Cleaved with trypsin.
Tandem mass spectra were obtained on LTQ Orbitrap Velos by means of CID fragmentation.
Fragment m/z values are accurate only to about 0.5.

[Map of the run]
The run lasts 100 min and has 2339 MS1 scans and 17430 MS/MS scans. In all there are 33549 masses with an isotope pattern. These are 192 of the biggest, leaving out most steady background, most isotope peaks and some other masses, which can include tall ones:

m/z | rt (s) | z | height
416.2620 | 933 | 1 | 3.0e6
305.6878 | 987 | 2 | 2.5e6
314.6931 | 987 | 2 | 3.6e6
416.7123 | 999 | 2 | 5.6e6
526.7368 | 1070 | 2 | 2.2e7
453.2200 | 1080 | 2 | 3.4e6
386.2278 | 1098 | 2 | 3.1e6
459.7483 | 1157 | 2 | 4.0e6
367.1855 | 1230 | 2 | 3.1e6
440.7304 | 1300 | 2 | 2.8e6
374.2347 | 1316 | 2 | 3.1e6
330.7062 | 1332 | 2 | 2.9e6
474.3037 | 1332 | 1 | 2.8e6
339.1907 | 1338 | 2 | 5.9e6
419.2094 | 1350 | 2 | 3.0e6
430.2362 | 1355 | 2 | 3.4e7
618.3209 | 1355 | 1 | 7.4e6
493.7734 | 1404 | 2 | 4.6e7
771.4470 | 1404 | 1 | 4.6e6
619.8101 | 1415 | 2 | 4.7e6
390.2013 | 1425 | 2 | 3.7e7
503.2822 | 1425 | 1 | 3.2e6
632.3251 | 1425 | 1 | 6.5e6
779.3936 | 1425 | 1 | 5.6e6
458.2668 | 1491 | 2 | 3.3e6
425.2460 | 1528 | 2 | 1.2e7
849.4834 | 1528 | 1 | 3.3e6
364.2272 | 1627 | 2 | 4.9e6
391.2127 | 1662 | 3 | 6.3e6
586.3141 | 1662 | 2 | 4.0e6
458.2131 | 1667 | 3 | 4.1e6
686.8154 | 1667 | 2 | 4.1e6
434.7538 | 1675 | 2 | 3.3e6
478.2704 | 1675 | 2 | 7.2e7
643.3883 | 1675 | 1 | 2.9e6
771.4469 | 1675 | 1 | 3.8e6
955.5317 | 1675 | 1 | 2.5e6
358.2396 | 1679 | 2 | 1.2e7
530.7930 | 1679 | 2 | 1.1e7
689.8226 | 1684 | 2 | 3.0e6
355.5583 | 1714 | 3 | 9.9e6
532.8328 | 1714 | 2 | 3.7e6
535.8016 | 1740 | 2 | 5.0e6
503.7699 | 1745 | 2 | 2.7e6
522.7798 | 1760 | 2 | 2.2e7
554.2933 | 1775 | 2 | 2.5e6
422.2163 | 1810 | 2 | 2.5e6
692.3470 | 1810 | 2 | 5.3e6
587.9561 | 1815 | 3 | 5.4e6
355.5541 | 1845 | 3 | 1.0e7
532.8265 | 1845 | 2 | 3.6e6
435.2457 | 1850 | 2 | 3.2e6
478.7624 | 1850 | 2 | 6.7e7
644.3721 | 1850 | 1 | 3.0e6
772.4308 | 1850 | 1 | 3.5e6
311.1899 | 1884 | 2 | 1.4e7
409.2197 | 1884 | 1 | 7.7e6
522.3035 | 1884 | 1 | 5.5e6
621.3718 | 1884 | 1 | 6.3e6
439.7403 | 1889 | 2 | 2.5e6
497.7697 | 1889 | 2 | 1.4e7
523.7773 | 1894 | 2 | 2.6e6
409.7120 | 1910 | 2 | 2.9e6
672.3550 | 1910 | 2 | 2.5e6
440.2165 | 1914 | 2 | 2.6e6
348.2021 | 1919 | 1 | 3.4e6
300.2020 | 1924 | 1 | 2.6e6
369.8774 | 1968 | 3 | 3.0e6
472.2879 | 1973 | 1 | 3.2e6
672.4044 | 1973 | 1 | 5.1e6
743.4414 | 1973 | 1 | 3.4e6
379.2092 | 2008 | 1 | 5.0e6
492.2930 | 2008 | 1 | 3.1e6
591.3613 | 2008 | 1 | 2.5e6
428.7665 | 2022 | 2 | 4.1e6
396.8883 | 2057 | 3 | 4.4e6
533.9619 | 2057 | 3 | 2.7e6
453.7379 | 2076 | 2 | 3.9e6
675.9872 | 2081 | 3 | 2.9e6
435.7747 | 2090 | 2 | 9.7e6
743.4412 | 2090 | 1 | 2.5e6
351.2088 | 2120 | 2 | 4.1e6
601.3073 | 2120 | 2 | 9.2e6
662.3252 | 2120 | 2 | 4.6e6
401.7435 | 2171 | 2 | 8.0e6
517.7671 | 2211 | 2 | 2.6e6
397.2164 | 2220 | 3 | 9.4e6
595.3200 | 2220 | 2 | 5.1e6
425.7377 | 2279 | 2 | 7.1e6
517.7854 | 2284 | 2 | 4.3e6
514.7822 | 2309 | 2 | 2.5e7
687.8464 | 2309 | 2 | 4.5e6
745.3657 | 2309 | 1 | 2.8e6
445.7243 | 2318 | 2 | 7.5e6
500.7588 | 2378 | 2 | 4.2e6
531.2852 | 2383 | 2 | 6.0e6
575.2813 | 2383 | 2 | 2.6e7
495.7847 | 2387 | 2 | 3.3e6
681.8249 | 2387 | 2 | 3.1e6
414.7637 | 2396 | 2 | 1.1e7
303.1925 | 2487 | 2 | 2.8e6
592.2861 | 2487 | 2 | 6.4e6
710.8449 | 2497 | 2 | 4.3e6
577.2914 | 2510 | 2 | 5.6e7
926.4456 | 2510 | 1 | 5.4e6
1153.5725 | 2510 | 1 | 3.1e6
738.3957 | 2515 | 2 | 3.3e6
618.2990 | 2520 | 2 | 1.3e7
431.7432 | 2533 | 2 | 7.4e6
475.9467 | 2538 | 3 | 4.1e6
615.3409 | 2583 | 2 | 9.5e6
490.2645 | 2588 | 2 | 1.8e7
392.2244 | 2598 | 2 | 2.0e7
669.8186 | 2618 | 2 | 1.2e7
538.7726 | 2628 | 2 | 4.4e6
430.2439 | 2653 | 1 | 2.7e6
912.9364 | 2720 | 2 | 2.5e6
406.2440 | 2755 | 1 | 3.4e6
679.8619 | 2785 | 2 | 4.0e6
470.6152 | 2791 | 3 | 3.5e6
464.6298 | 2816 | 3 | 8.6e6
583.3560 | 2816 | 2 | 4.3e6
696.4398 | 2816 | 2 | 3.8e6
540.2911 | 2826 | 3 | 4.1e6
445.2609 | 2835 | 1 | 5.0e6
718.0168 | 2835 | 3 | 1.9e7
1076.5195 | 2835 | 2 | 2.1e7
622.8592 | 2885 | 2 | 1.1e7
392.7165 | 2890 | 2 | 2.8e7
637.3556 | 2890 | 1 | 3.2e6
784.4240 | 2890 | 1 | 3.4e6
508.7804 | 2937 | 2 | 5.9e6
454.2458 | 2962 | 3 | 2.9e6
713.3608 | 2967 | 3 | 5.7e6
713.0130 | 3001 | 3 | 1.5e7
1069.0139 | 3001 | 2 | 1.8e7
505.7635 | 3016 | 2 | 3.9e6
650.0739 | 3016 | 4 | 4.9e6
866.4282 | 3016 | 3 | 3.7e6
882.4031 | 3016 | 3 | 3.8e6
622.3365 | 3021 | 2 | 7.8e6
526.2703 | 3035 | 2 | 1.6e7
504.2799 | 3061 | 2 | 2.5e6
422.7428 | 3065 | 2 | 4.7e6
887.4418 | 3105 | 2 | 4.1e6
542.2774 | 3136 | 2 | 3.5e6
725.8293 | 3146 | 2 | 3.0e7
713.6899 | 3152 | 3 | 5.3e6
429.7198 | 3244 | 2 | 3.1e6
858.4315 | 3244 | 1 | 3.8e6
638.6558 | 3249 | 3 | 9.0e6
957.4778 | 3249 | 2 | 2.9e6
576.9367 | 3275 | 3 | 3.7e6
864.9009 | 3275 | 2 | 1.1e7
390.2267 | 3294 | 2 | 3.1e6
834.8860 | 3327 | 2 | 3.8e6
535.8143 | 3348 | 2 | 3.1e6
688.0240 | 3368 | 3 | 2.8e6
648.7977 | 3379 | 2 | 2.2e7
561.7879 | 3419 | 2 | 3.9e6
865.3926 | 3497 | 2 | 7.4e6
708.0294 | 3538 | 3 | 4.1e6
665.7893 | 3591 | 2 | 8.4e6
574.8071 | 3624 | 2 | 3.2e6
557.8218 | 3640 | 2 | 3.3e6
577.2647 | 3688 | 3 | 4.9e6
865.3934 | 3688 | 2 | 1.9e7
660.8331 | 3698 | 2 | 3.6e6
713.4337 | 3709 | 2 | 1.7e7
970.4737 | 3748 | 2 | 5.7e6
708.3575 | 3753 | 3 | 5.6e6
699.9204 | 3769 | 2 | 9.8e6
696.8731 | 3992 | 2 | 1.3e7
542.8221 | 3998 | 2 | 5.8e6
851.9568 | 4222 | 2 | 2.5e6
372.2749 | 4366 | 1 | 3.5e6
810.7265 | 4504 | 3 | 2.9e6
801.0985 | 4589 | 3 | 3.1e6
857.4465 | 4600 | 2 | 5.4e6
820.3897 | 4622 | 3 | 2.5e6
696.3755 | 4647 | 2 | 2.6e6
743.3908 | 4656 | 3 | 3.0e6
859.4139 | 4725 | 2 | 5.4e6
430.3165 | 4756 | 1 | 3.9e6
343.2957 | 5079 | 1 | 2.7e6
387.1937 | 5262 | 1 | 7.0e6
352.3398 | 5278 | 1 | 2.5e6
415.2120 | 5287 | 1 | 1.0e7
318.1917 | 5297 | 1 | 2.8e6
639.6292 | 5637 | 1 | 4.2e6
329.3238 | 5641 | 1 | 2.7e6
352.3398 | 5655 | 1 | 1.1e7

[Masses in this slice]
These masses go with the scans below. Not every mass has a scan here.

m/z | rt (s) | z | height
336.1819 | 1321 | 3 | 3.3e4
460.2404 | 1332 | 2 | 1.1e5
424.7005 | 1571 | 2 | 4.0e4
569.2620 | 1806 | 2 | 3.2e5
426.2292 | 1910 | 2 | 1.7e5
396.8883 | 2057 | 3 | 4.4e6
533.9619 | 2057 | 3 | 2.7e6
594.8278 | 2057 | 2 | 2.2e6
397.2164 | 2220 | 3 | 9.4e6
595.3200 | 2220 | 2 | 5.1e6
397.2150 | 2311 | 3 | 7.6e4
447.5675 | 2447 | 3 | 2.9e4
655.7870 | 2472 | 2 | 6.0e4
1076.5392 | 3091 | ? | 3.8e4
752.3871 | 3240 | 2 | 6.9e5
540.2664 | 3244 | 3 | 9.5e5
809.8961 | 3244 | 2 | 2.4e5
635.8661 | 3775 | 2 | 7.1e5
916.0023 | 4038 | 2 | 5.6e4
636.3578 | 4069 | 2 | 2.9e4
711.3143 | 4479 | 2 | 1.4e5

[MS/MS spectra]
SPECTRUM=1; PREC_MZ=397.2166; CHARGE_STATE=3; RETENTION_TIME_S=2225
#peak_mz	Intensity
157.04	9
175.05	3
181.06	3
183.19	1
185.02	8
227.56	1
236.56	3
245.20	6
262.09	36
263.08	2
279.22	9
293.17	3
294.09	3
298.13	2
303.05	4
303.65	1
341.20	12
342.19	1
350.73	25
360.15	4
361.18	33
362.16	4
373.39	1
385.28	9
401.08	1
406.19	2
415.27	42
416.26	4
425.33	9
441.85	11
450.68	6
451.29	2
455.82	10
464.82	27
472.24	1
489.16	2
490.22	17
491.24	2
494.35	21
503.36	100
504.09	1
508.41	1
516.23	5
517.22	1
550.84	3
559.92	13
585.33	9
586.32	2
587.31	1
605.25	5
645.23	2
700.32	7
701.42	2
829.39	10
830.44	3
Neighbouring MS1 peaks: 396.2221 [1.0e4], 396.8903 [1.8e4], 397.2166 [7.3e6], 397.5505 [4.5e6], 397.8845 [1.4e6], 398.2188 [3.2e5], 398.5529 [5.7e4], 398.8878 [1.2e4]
Shortlist: {"ALRPFDQ[Deamidated]VSR": "secure"}
Marked peaks: y(1)-H2O or a(2) (157.04), y(1) (175.05), y(3)²⁺ (181.06), b(2) (185.02), y(2) (262.09), b(5)²⁺ (293.17), y(5)²⁺ (303.05), b(3) (341.20), b(6)²⁺ (350.73), y(3) (361.18), y(3)+i (362.16), b(7)²⁺ (415.27), y(7)²⁺ (425.33), b(8)-H2O²⁺ (455.82), b(8)²⁺ (464.82), y(4) (490.22), y(4)+i (491.24), y(8)-H2O²⁺ (494.35), y(8)²⁺ (503.36), y(9)-H2O²⁺ (550.84), y(9)²⁺ (559.92), b(5) (585.33), b(5)+i (586.32), y(5) (605.25), b(6) (700.32), b(6)+i (701.42), b(7) (829.39), b(7)+i (830.44)

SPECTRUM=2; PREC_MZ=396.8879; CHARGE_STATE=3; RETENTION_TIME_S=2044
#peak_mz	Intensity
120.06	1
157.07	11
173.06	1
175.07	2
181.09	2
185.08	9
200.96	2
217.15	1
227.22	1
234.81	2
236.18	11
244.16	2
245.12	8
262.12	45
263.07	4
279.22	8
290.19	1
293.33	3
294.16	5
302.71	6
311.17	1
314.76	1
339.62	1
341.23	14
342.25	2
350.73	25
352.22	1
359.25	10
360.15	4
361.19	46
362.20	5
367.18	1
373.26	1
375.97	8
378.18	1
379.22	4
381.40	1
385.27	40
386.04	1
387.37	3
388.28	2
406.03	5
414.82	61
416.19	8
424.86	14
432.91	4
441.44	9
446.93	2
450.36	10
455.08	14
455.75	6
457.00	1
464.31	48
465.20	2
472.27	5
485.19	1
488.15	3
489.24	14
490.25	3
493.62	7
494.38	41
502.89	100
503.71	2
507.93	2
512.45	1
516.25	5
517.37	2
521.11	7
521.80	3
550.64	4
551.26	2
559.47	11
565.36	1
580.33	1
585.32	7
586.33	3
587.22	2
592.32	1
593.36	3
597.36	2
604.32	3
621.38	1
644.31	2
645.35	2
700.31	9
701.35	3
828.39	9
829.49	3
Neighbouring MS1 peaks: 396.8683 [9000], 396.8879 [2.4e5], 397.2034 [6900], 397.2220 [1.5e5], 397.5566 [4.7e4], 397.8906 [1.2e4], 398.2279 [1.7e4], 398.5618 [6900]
Compared with scan 1, this peptide measures about 0.99 Da lighter. The peaks in common include that scan's b(7)²⁺, y(1), y(2), y(3), y(5)²⁺, y(7)²⁺, y(8)²⁺ and y(9)²⁺.
Shortlist: {"ALRPFDQVSR": "secure"}
Marked peaks: a(2) or y(1)-H2O (157.07), y(1) (175.07), b(2) (185.08), y(2) (262.12), b(5)²⁺ (293.33), y(5)²⁺ (302.71), b(3) (341.23), b(6)²⁺ (350.73), y(3) (361.19), y(3)+i (362.20), b(7)²⁺ (414.82), y(7)-NH3²⁺ or y(7)-H2O²⁺ (416.19), y(7)²⁺ (424.86), b(8)²⁺ (464.31), y(4)-NH3 (472.27), y(4) (489.24), y(4)+i (490.25), y(8)²⁺ (502.89), b(9)²⁺ (507.93), y(9)²⁺ (559.47), b(5) (585.32), b(5)+i (586.33), y(5) (604.32), b(6) (700.31), b(6)+i (701.35), b(7) (828.39), b(7)+i (829.49)

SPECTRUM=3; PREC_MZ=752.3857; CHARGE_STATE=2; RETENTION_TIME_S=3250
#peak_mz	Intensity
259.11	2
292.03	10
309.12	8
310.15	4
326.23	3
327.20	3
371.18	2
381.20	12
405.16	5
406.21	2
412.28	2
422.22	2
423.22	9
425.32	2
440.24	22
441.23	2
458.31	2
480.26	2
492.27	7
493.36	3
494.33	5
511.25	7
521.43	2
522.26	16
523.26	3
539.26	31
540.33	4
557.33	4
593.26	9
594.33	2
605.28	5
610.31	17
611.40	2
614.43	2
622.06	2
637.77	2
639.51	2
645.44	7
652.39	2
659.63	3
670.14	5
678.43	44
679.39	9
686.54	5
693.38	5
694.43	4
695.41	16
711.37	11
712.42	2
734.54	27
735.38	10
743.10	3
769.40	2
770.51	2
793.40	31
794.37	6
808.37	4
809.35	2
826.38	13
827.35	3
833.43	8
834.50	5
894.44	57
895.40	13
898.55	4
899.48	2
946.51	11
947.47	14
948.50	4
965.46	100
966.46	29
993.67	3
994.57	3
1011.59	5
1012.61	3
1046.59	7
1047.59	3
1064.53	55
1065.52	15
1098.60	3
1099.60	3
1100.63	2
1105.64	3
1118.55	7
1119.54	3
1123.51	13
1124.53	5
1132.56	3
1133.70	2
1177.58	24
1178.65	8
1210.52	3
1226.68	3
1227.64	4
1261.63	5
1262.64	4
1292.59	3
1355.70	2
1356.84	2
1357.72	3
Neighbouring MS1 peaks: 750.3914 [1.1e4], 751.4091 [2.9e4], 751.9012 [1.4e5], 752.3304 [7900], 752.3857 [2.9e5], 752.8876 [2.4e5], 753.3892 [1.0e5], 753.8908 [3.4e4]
Shortlist: {"NPDLVATDPTVSFK": "secure"}
Marked peaks: b(3)-H2O (309.12), b(3) (327.20), y(3) (381.20), a(4) (412.28), b(4)-H2O (422.22), b(4)-NH3 (423.22), b(4) (440.24), b(4)+i (441.23), y(4) (480.26), a(5) (511.25), b(5)-NH3 (522.26), b(5)-NH3+i (523.26), b(5) (539.26), b(5)+i (540.33), b(6)-NH3 (593.26), b(6)-NH3+i (594.33), b(6) (610.31), b(6)+i (611.40), y(6) (678.43), y(6)+i (679.39), b(7)-H2O (693.38), y(13)²⁺ (695.41), b(7) (711.37), b(7)+i (712.42), y(7) (793.40), y(7)+i (794.37), b(8)-H2O (808.37), b(8) (826.38), b(8)+i (827.35), y(8) (894.44), y(8)+i (895.40), y(9)-H2O (947.47), y(9) (965.46), y(9)+i (966.46), y(10)-H2O (1046.59), y(10) (1064.53), y(10)+i (1065.52), b(11)-H2O (1105.64), b(11) (1123.51), b(11)+i (1124.53), y(11) (1177.58), y(11)+i (1178.65), b(12) (1210.52), y(12) (1292.59), b(13) (1357.72)

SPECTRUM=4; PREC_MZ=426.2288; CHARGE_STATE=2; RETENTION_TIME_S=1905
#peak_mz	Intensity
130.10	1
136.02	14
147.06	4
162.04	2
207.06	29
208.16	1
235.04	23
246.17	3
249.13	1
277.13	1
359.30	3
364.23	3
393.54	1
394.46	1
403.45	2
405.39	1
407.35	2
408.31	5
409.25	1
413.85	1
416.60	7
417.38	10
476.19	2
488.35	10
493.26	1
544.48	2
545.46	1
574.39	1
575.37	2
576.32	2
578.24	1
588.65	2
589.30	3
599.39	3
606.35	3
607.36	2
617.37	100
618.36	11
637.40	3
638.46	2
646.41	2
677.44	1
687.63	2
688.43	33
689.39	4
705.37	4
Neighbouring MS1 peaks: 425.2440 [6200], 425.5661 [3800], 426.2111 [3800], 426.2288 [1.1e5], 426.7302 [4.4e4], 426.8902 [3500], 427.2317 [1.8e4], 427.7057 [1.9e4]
Shortlist: {"YAEELVK": "probable"}
Marked peaks: y(1) (147.06), a(2) (207.06), b(2) (235.04), y(2) (246.17), y(3) (359.30), b(3) (364.23), precursor-H2O²⁺ (417.38), y(4) (488.35), b(5)-NH3 (589.30), y(5)-H2O (599.39), b(5) (606.35), y(5) (617.37), y(5)+i (618.36), y(6) (688.43), y(6)+i (689.39), b(6) (705.37)

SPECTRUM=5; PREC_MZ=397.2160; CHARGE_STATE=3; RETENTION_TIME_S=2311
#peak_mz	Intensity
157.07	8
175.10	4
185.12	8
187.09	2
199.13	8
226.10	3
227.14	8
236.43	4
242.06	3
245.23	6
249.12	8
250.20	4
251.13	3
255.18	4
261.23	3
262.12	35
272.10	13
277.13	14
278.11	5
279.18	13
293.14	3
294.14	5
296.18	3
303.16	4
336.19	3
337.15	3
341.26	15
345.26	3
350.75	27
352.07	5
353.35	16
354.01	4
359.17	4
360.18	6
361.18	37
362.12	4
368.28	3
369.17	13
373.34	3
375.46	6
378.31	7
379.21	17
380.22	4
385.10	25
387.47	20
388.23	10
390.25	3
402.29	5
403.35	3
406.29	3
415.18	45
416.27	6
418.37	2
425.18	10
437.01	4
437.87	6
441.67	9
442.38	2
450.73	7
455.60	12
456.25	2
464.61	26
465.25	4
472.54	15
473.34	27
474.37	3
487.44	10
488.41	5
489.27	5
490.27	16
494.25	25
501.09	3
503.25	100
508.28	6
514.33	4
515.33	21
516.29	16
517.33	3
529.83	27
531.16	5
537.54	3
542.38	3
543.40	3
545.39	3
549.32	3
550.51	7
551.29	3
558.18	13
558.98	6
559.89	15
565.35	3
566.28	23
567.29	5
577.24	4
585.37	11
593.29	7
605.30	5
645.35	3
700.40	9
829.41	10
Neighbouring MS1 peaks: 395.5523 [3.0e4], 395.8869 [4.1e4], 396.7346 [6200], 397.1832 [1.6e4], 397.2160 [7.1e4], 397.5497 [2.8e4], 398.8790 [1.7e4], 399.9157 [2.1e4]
The same precursor as scan 1. The peaks in common include that scan's y(1), y(2), y(3), y(4), y(5), y(7)²⁺, y(8)²⁺ and y(9)²⁺.
Shortlist: {"ALRPFDQ[Deamidated]VSR": "secure"}
Marked peaks: a(2) or y(1)-H2O (157.07), y(1) (175.10), b(2) (185.12), y(2) (262.12), b(3) (341.26), b(6)²⁺ (350.75), y(3) (361.18), y(3)+i (362.12), b(7)²⁺ (415.18), y(7)²⁺ (425.18), b(8)²⁺ (464.61), y(4) (490.27), y(8)²⁺ (503.25), y(9)²⁺ (559.89), b(5) (585.37), y(5) (605.30), b(6) (700.40), b(7) (829.41)

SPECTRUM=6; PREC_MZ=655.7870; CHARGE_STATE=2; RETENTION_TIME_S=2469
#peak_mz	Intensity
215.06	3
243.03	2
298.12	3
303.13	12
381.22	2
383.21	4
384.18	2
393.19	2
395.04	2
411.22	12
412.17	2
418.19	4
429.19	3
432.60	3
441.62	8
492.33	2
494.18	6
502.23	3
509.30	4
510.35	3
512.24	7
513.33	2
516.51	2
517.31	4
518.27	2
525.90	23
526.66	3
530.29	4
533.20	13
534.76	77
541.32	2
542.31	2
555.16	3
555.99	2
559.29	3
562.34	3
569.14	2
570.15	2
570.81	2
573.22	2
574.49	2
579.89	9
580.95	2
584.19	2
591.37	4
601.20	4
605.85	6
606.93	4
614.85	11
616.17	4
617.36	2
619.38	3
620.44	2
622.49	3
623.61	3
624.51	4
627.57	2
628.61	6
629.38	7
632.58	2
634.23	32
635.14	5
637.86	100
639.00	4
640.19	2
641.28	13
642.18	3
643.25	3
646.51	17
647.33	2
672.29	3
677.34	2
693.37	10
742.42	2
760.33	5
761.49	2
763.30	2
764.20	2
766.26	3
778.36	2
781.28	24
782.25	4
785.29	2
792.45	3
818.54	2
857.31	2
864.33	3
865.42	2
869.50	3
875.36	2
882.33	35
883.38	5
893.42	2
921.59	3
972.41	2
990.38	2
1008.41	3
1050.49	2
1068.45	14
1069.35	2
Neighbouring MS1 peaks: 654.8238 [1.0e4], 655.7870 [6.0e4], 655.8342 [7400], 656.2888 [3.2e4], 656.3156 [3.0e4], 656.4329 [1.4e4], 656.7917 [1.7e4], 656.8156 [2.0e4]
Shortlist: {"EIWTM[Oxidation]TDDQR": "secure"}
Marked peaks: a(2) (215.06), b(2) (243.03), y(2) (303.13), b(3)-H2O (411.22), b(3)-H2O+i (412.17), y(3) (418.19), b(3) (429.19), a(4) (502.23), b(4)-H2O (512.24), b(4)-H2O+i (513.33), y(8)-H2O²⁺ (525.90), b(4) (530.29), y(4) (533.20), y(8)²⁺ (534.76), y(5)-H2O (616.17), y(5)-H2O+i (617.36), y(5) (634.23), y(5)+i (635.14), precursor-H2O²⁺ (646.51), b(6)-H2O (760.33), b(6)-H2O+i (761.49), y(6)-H2O (763.30), y(6) (781.28), y(6)+i (782.25), y(7)-H2O (864.33), y(7)-H2O+i (865.42), b(7)-H2O (875.36), y(7) (882.33), y(7)+i (883.38), b(8) (1008.41), y(8) (1068.45), y(8)+i (1069.35)

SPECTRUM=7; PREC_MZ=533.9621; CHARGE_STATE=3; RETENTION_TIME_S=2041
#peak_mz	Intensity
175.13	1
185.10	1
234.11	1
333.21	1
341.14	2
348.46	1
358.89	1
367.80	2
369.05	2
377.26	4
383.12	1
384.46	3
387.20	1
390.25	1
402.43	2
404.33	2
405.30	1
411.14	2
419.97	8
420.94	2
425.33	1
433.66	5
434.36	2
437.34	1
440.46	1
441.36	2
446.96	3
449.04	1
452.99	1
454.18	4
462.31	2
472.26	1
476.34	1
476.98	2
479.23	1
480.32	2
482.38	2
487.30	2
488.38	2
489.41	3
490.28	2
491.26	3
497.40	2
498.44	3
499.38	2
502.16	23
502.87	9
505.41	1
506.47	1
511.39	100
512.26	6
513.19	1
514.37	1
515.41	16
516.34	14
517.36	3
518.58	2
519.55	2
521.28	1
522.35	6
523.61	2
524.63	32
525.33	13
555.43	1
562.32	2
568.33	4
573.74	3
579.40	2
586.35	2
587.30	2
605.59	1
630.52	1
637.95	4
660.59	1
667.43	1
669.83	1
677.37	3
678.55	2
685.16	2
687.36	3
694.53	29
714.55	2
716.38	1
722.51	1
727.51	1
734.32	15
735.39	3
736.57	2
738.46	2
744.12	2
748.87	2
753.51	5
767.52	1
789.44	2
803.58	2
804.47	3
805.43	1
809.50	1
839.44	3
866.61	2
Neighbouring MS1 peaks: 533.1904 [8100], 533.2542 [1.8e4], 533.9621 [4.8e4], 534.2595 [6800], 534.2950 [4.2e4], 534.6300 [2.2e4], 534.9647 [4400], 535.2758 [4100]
Shortlist: {"KIVINQGLGDATQDK": "secure"}
Marked peaks: y(7)²⁺ (367.80), b(7)²⁺ (377.26), b(4) (454.18), y(4) (491.26), y(5) (562.32), b(5) (568.33), y(11)²⁺ (573.74), y(6) (677.37), y(7) (734.32), y(7)+i (735.39), b(7) (753.51), b(8) (866.61)

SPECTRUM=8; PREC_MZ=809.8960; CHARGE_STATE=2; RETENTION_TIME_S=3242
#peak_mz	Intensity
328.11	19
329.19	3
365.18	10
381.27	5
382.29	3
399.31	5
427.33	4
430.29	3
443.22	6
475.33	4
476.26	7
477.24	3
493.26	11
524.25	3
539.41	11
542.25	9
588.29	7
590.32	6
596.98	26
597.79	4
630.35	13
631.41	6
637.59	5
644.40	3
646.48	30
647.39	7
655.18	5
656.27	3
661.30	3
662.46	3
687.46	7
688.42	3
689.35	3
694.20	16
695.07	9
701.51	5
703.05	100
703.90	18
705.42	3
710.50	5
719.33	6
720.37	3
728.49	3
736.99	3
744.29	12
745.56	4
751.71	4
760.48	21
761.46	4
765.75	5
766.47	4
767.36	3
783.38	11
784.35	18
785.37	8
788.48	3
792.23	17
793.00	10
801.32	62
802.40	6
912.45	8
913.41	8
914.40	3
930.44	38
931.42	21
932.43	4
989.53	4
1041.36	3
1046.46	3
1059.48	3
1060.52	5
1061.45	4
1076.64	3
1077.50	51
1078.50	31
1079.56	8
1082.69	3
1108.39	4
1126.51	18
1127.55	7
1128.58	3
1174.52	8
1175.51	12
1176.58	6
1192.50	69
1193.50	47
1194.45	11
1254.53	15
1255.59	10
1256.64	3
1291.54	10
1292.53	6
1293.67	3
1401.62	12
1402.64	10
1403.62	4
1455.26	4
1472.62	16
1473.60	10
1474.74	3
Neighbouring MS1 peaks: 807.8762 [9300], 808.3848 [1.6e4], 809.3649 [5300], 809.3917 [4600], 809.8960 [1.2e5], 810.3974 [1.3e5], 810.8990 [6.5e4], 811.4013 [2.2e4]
Shortlist: {"VDLVDFEGNHQFAK": "secure"}
Marked peaks: b(3) (328.11), y(3) (365.18), a(4) (399.31), b(4) (427.33), y(4)-H2O (475.33), y(4)-NH3 (476.26), y(4)-NH3+i (477.24), y(4) (493.26), b(5)-H2O (524.25), y(9)²⁺ (539.41), b(5) (542.25), y(10)²⁺ (596.98), y(5) (630.35), y(5)+i (631.41), y(11)²⁺ (646.48), a(6) (661.30), b(6) (689.35), y(12)²⁺ (703.05), y(6) (744.29), y(13)²⁺ (760.48), y(7)-H2O (783.38), y(7)-NH3 (784.35), y(7)-NH3+i (785.37), y(8)-H2O (912.45), y(8) (930.44), y(8)+i (931.42), b(9) (989.53), y(9)-H2O (1059.48), y(9)-NH3 (1060.52), y(9)-NH3+i (1061.45), y(9) (1077.50), y(9)+i (1078.50), b(10)-H2O (1108.39), b(10) (1126.51), b(10)+i (1127.55), y(10)-H2O (1174.52), y(10)-NH3 (1175.51), y(10)-NH3+i (1176.58), y(10) (1192.50), y(10)+i (1193.50), b(11) (1254.53), b(11)+i (1255.59), y(11) (1291.54), y(11)+i (1292.53), b(12) (1401.62), b(12)+i (1402.64), b(13) (1472.62), b(13)+i (1473.60)

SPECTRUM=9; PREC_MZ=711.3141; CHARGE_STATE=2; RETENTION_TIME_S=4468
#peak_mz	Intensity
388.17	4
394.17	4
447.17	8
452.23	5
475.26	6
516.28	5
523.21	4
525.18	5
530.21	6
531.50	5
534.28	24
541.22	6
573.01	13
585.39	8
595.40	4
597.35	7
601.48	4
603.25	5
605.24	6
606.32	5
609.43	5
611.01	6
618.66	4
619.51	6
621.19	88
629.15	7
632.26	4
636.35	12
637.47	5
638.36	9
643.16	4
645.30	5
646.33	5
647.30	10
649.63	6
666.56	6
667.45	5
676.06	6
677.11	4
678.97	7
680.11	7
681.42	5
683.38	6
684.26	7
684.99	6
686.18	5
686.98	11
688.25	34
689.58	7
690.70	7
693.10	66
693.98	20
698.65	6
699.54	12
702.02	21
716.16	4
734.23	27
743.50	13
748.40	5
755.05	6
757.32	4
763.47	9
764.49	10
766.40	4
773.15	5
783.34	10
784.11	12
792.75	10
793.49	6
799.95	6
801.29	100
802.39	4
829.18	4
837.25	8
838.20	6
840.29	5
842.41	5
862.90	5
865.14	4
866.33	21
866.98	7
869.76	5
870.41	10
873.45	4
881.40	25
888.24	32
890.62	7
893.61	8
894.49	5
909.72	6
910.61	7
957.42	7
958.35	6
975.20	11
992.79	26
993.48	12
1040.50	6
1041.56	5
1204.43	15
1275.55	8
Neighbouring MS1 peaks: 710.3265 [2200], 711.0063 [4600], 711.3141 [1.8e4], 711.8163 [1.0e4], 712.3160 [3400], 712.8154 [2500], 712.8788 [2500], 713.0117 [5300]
Shortlist: {"YDDFFLSSTQAQ": "secure"}
Marked peaks: b(3) (394.17), y(4) (447.17), b(4)-H2O (523.21), y(5) (534.28), b(4) (541.22), y(6)-H2O (603.25), y(6) (621.19), b(5) (688.25), precursor-H2O²⁺ (702.02), y(7) (734.23), b(6)-H2O (783.34), b(6) (801.29), b(6)+i (802.39), b(7)-H2O (870.41), y(8) (881.40), b(7) (888.24), b(8)-H2O (957.42), b(8) (975.20), b(10) (1204.43), b(11) (1275.55)

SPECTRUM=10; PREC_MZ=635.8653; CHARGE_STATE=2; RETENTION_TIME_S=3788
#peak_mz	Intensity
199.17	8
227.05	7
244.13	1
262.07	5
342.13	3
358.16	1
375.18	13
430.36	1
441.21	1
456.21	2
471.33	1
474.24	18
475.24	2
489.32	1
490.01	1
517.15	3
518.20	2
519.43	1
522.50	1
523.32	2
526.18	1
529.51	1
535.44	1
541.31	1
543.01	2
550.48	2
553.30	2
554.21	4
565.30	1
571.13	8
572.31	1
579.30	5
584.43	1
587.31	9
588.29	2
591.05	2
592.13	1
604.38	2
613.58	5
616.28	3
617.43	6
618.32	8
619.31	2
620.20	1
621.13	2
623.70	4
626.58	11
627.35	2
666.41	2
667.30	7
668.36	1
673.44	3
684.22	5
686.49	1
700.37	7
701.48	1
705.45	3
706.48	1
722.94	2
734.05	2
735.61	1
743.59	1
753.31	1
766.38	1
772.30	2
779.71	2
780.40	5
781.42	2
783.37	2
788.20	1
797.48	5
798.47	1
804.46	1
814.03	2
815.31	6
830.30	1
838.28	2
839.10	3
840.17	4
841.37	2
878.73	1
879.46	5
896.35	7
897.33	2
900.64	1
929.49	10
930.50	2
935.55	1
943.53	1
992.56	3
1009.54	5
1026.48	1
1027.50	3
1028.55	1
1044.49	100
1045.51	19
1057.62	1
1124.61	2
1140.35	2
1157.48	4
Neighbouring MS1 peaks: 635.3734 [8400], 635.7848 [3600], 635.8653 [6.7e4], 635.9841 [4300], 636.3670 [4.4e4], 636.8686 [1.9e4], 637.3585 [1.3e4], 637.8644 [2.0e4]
Shortlist: {"LIDNDLIVLDK": "secure"}
Marked peaks: a(2) (199.17), b(2) (227.05), y(2) (262.07), b(3) (342.13), y(3) (375.18), y(4) (474.24), y(4)+i (475.24), b(5)-H2O (553.30), b(5)-NH3 (554.21), b(5) (571.13), b(5)+i (572.31), y(10)²⁺ (579.30), y(5) (587.31), y(5)+i (588.29), precursor-H2O²⁺ (626.58), b(6)-H2O (666.41), b(6)-NH3 (667.30), b(6)-NH3+i (668.36), b(6) (684.22), y(6) (700.37), y(6)+i (701.48), b(7)-NH3 (780.40), b(7)-NH3+i (781.42), b(8)-NH3 (879.46), b(8) (896.35), b(8)+i (897.33), y(8) (929.49), y(8)+i (930.50), b(9)-NH3 (992.56), b(9) (1009.54), y(9)-NH3 (1027.50), y(9)-NH3+i (1028.55), y(9) (1044.49), y(9)+i (1045.51), b(10) (1124.61)

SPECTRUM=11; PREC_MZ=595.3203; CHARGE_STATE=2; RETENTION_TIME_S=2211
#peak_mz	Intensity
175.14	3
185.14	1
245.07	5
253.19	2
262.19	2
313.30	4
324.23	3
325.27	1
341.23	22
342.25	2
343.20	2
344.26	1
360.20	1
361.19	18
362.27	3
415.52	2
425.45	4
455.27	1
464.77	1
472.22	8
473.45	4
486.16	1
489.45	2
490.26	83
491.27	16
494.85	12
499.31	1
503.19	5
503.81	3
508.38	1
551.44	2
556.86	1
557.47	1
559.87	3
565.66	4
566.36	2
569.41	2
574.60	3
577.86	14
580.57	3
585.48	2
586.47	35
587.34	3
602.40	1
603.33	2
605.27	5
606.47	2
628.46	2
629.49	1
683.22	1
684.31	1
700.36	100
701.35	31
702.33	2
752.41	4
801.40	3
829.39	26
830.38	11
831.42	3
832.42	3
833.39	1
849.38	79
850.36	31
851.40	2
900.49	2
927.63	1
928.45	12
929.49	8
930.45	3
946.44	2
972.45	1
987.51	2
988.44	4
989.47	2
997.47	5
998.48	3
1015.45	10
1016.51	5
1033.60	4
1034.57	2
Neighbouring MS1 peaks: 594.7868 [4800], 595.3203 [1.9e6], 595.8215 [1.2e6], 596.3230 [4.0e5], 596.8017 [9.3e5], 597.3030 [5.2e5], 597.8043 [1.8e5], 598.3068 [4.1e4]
Same neutral mass as scan 5, in a different charge state, but 2 min earlier. The peaks in common include scan 5's b(6), b(7), y(1), y(3), y(4), y(5), y(8)²⁺ and y(9)²⁺.
Shortlist: {"ALRPFDQ[Deamidated]VSR": "secure"}
Marked peaks: y(1) (175.14), y(2)-NH3 (245.07), a(3) (313.30), b(3)-NH3 (324.23), b(3) (341.23), y(3) (361.19), y(3)+i (362.27), y(4)-H2O (472.22), y(4) (490.26), y(4)+i (491.27), y(8)²⁺ (503.19), y(9)²⁺ (559.87), b(5) (585.48), precursor-H2O²⁺ (586.47), y(5) (605.27), y(5)+i (606.47), b(6) (700.36), b(6)+i (701.35), y(6) (752.41), a(7) (801.40), b(7) (829.39), b(7)+i (830.38), y(7) (849.38), y(7)+i (850.36), b(8) (928.45), b(8)+i (929.49), y(8)-NH3 (988.44), y(8)-NH3+i (989.47), b(9)-H2O (997.47), b(9) (1015.45), b(9)+i (1016.51)

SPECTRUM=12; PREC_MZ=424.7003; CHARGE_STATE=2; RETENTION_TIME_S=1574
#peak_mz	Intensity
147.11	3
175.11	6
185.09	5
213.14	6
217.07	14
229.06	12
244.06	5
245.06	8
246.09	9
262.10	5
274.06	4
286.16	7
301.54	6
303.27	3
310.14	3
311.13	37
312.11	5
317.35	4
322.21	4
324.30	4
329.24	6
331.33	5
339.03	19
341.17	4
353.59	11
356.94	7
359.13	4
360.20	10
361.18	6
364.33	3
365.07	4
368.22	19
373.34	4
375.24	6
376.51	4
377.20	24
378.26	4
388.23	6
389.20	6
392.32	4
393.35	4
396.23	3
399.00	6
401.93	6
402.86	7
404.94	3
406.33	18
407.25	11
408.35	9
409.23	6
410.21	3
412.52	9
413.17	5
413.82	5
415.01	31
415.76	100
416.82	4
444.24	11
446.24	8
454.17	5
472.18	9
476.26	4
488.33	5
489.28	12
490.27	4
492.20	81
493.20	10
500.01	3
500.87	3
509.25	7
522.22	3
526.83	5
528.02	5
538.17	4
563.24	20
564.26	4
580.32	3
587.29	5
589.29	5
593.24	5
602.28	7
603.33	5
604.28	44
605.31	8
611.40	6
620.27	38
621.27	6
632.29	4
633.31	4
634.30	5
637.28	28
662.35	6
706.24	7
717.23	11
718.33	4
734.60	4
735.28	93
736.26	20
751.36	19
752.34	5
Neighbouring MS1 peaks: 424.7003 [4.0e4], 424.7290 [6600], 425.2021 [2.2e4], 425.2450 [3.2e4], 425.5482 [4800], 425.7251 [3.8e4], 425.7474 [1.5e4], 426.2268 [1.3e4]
Shortlist: {"LN[Deamidated]GADMAR": "secure"}
Marked peaks: y(1) (175.11), b(2) (229.06), y(2) (246.09), b(3) (286.16), y(6)²⁺ (311.13), y(7)²⁺ (368.22), y(3) (377.20), y(3)+i (378.26), precursor-H2O²⁺ (415.76), a(5) (444.24), b(5)-H2O (454.17), b(5) (472.18), y(4) (492.20), y(4)+i (493.20), y(5) (563.24), y(5)+i (564.26), y(6)-H2O (602.28), y(6) (620.27), y(6)+i (621.27), y(7)-H2O (717.23), y(7) (735.28), y(7)+i (736.26)

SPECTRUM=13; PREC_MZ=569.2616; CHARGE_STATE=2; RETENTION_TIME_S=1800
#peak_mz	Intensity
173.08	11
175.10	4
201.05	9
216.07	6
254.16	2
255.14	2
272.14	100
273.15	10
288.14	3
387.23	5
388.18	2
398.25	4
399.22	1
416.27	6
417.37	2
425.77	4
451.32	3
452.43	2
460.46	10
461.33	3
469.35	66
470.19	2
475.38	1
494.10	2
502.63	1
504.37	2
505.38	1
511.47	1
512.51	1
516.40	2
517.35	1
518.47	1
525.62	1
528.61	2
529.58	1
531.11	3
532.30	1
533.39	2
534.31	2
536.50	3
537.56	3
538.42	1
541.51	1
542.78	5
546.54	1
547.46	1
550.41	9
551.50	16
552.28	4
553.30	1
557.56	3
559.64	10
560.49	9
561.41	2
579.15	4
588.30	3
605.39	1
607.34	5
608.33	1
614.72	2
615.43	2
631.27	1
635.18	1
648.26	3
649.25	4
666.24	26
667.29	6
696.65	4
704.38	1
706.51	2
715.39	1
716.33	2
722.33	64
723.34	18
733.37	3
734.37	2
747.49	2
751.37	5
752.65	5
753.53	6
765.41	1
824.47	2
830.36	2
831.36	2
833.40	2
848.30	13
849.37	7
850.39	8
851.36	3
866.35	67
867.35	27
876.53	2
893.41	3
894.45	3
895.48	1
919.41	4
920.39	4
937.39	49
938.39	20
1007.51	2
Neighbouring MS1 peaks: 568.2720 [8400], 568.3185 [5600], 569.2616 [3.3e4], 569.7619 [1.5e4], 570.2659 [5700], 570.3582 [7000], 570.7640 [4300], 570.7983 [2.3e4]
Shortlist: {"SISQN[Deamidated]GYDPR": "secure"}
Marked peaks: a(2) (173.08), y(1) (175.10), b(2) (201.05), y(2)-H2O (254.16), y(2) (272.14), b(3) (288.14), y(3) (387.23), y(3)+i (388.18), b(4)-H2O (398.25), b(4) (416.27), b(4)+i (417.37), y(7)²⁺ (425.77), y(8)-H2O²⁺ (460.46), y(8)²⁺ (469.35), y(4) (550.41), b(6) (588.30), y(5) (607.34), y(5)+i (608.33), y(6) (722.33), y(6)+i (723.34), b(7)-H2O (733.37), b(7) (751.37), y(7)-NH3 (833.40), b(8)-H2O (848.30), y(7) (850.39), y(7)+i (851.36), b(8) (866.35), b(8)+i (867.35), y(8)-H2O (919.41), y(8) (937.39), y(8)+i (938.39)

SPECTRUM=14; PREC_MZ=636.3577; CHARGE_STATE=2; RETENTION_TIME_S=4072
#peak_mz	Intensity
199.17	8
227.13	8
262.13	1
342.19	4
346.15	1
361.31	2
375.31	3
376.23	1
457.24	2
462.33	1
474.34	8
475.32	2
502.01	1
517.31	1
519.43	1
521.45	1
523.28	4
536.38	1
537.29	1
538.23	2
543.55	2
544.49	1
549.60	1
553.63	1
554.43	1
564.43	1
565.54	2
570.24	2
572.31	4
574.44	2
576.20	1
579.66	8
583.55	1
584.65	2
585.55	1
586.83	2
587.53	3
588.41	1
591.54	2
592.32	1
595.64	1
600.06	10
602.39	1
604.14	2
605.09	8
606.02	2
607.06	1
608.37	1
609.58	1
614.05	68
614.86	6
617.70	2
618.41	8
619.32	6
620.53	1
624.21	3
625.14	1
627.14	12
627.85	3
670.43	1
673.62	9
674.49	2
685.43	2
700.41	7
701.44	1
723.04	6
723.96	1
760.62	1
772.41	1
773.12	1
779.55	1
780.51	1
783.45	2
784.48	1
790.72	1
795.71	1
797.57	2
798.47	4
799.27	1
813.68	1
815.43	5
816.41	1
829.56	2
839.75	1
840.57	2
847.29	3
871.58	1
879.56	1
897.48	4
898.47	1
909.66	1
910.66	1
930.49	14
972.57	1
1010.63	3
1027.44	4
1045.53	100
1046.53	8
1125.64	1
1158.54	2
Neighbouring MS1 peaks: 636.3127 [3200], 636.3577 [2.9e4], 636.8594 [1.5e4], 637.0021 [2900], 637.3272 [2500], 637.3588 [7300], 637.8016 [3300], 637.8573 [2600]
Relative to scan 10, this peptide measures about 0.98 Da heavier. Shared peaks include that scan's b(2), b(3), y(3), y(4) and y(6).
Shortlist: {"LIDN[Deamidated]DLIVLDK": "secure"}
Marked peaks: a(2) (199.17), b(2) (227.13), b(3) (342.19), y(3) (375.31), y(4) (474.34), y(4)+i (475.32), y(9)²⁺ (523.28), y(5)-NH3 (570.24), b(5) (572.31), precursor-H2O²⁺ (627.14), y(6) (700.41), y(6)+i (701.44), y(7) (815.43), y(7)+i (816.41), b(8) (897.48), b(8)+i (898.47), y(8) (930.49), b(9) (1010.63), y(9)-H2O (1027.44), y(9) (1045.53), y(9)+i (1046.53), y(10) (1158.54)

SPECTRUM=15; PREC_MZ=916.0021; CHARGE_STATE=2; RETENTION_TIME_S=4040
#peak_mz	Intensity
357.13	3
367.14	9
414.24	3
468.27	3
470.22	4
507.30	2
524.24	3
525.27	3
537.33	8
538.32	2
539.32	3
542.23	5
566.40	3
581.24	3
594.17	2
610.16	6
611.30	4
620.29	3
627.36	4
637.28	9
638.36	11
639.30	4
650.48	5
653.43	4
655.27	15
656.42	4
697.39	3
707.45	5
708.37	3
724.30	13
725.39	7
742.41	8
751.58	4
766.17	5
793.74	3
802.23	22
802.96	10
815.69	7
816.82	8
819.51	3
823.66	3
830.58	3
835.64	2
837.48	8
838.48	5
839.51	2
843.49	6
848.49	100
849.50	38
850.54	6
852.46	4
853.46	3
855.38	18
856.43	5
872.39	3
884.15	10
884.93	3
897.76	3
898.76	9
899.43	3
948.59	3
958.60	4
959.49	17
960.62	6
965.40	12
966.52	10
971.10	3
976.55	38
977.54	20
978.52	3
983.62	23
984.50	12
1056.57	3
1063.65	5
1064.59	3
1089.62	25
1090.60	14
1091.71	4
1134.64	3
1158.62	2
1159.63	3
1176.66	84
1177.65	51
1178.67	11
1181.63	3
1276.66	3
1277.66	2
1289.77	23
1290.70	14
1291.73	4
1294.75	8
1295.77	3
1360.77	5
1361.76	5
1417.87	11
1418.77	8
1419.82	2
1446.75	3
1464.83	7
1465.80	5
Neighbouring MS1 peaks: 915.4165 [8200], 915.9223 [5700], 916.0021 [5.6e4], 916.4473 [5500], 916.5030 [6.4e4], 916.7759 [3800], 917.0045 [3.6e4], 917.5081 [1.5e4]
Shortlist: {"GQDLGAISLQPTLGIGYK": "secure"}
Marked peaks: y(3) (367.14), b(4) (414.24), b(6)-H2O (524.24), y(5) (537.33), y(5)+i (538.32), b(6) (542.23), a(7) (627.36), b(7)-H2O (637.28), b(7)-NH3 (638.36), b(7)-NH3+i (639.30), y(6) (650.48), b(7) (655.27), b(7)+i (656.42), b(8)-H2O (724.30), b(8) (742.41), y(7) (751.58), y(8)-H2O (830.58), b(9)-H2O (837.48), y(8) (848.49), y(8)+i (849.50), b(9) (855.38), b(9)+i (856.43), y(9)-H2O (958.60), y(9)-NH3 (959.49), y(9)-NH3+i (960.62), y(9) (976.55), y(9)+i (977.54), b(10) (983.62), b(10)+i (984.50), y(10) (1089.62), y(10)+i (1090.60), y(11)-H2O (1158.62), y(11)-NH3 (1159.63), y(11) (1176.66), y(11)+i (1177.65), b(12) (1181.63), b(13)-H2O (1276.66), y(12) (1289.77), y(12)+i (1290.70), b(13) (1294.75), b(13)+i (1295.77), y(13) (1360.77), y(14) (1417.87), y(14)+i (1418.77), b(15)-H2O (1446.75), b(15) (1464.83), b(15)+i (1465.80)

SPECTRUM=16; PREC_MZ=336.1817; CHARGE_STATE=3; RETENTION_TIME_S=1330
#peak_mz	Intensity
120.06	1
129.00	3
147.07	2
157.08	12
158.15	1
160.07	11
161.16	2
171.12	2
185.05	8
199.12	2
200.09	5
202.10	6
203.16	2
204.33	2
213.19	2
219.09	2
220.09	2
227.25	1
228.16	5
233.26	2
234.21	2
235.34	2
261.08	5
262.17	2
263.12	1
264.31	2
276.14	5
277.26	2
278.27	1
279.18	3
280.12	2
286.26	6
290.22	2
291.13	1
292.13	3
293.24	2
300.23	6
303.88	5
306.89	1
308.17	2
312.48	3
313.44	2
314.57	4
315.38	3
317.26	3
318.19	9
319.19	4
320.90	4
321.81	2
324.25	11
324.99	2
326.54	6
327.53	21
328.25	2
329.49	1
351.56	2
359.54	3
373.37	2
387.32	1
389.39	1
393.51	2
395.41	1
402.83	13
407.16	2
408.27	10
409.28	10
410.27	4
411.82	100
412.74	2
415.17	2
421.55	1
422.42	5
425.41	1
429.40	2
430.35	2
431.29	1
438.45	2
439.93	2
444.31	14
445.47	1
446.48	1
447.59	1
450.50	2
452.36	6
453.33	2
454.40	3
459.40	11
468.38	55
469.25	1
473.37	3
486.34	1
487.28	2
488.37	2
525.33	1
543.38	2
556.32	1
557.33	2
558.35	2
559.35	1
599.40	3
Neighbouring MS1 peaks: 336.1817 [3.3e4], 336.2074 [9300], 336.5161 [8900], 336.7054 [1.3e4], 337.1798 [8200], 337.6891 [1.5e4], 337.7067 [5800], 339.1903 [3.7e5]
Shortlist: {"ALREEFNK": "secure"}
Marked peaks: a(2) (157.08), b(2) (185.05), y(2) (261.08), y(6)-H2O²⁺ (402.83), y(3) (408.27), y(6)²⁺ (411.82), y(7)-H2O²⁺ (459.40), y(7)²⁺ (468.38), b(5) (599.40)

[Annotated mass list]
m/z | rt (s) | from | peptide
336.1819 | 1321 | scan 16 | ALREEFNK
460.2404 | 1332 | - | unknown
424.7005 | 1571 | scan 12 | LN[Deamidated]GADMAR
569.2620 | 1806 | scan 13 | SISQN[Deamidated]GYDPR
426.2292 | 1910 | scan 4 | YAEELVK
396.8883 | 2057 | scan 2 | ALRPFDQVSR
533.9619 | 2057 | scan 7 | KIVINQGLGDATQDK
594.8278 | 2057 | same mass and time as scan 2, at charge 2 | ALRPFDQVSR
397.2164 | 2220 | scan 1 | ALRPFDQ[Deamidated]VSR
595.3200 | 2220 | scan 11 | ALRPFDQ[Deamidated]VSR
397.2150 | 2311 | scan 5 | ALRPFDQ[Deamidated]VSR
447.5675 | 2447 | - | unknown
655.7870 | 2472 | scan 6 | EIWTM[Oxidation]TDDQR
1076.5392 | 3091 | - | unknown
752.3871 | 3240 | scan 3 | NPDLVATDPTVSFK
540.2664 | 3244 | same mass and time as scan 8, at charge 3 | VDLVDFEGNHQFAK
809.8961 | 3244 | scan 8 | VDLVDFEGNHQFAK
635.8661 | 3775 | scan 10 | LIDNDLIVLDK
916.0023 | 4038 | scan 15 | GQDLGAISLQPTLGIGYK
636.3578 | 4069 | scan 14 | LIDN[Deamidated]DLIVLDK
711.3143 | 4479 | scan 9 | YDDFFLSSTQAQ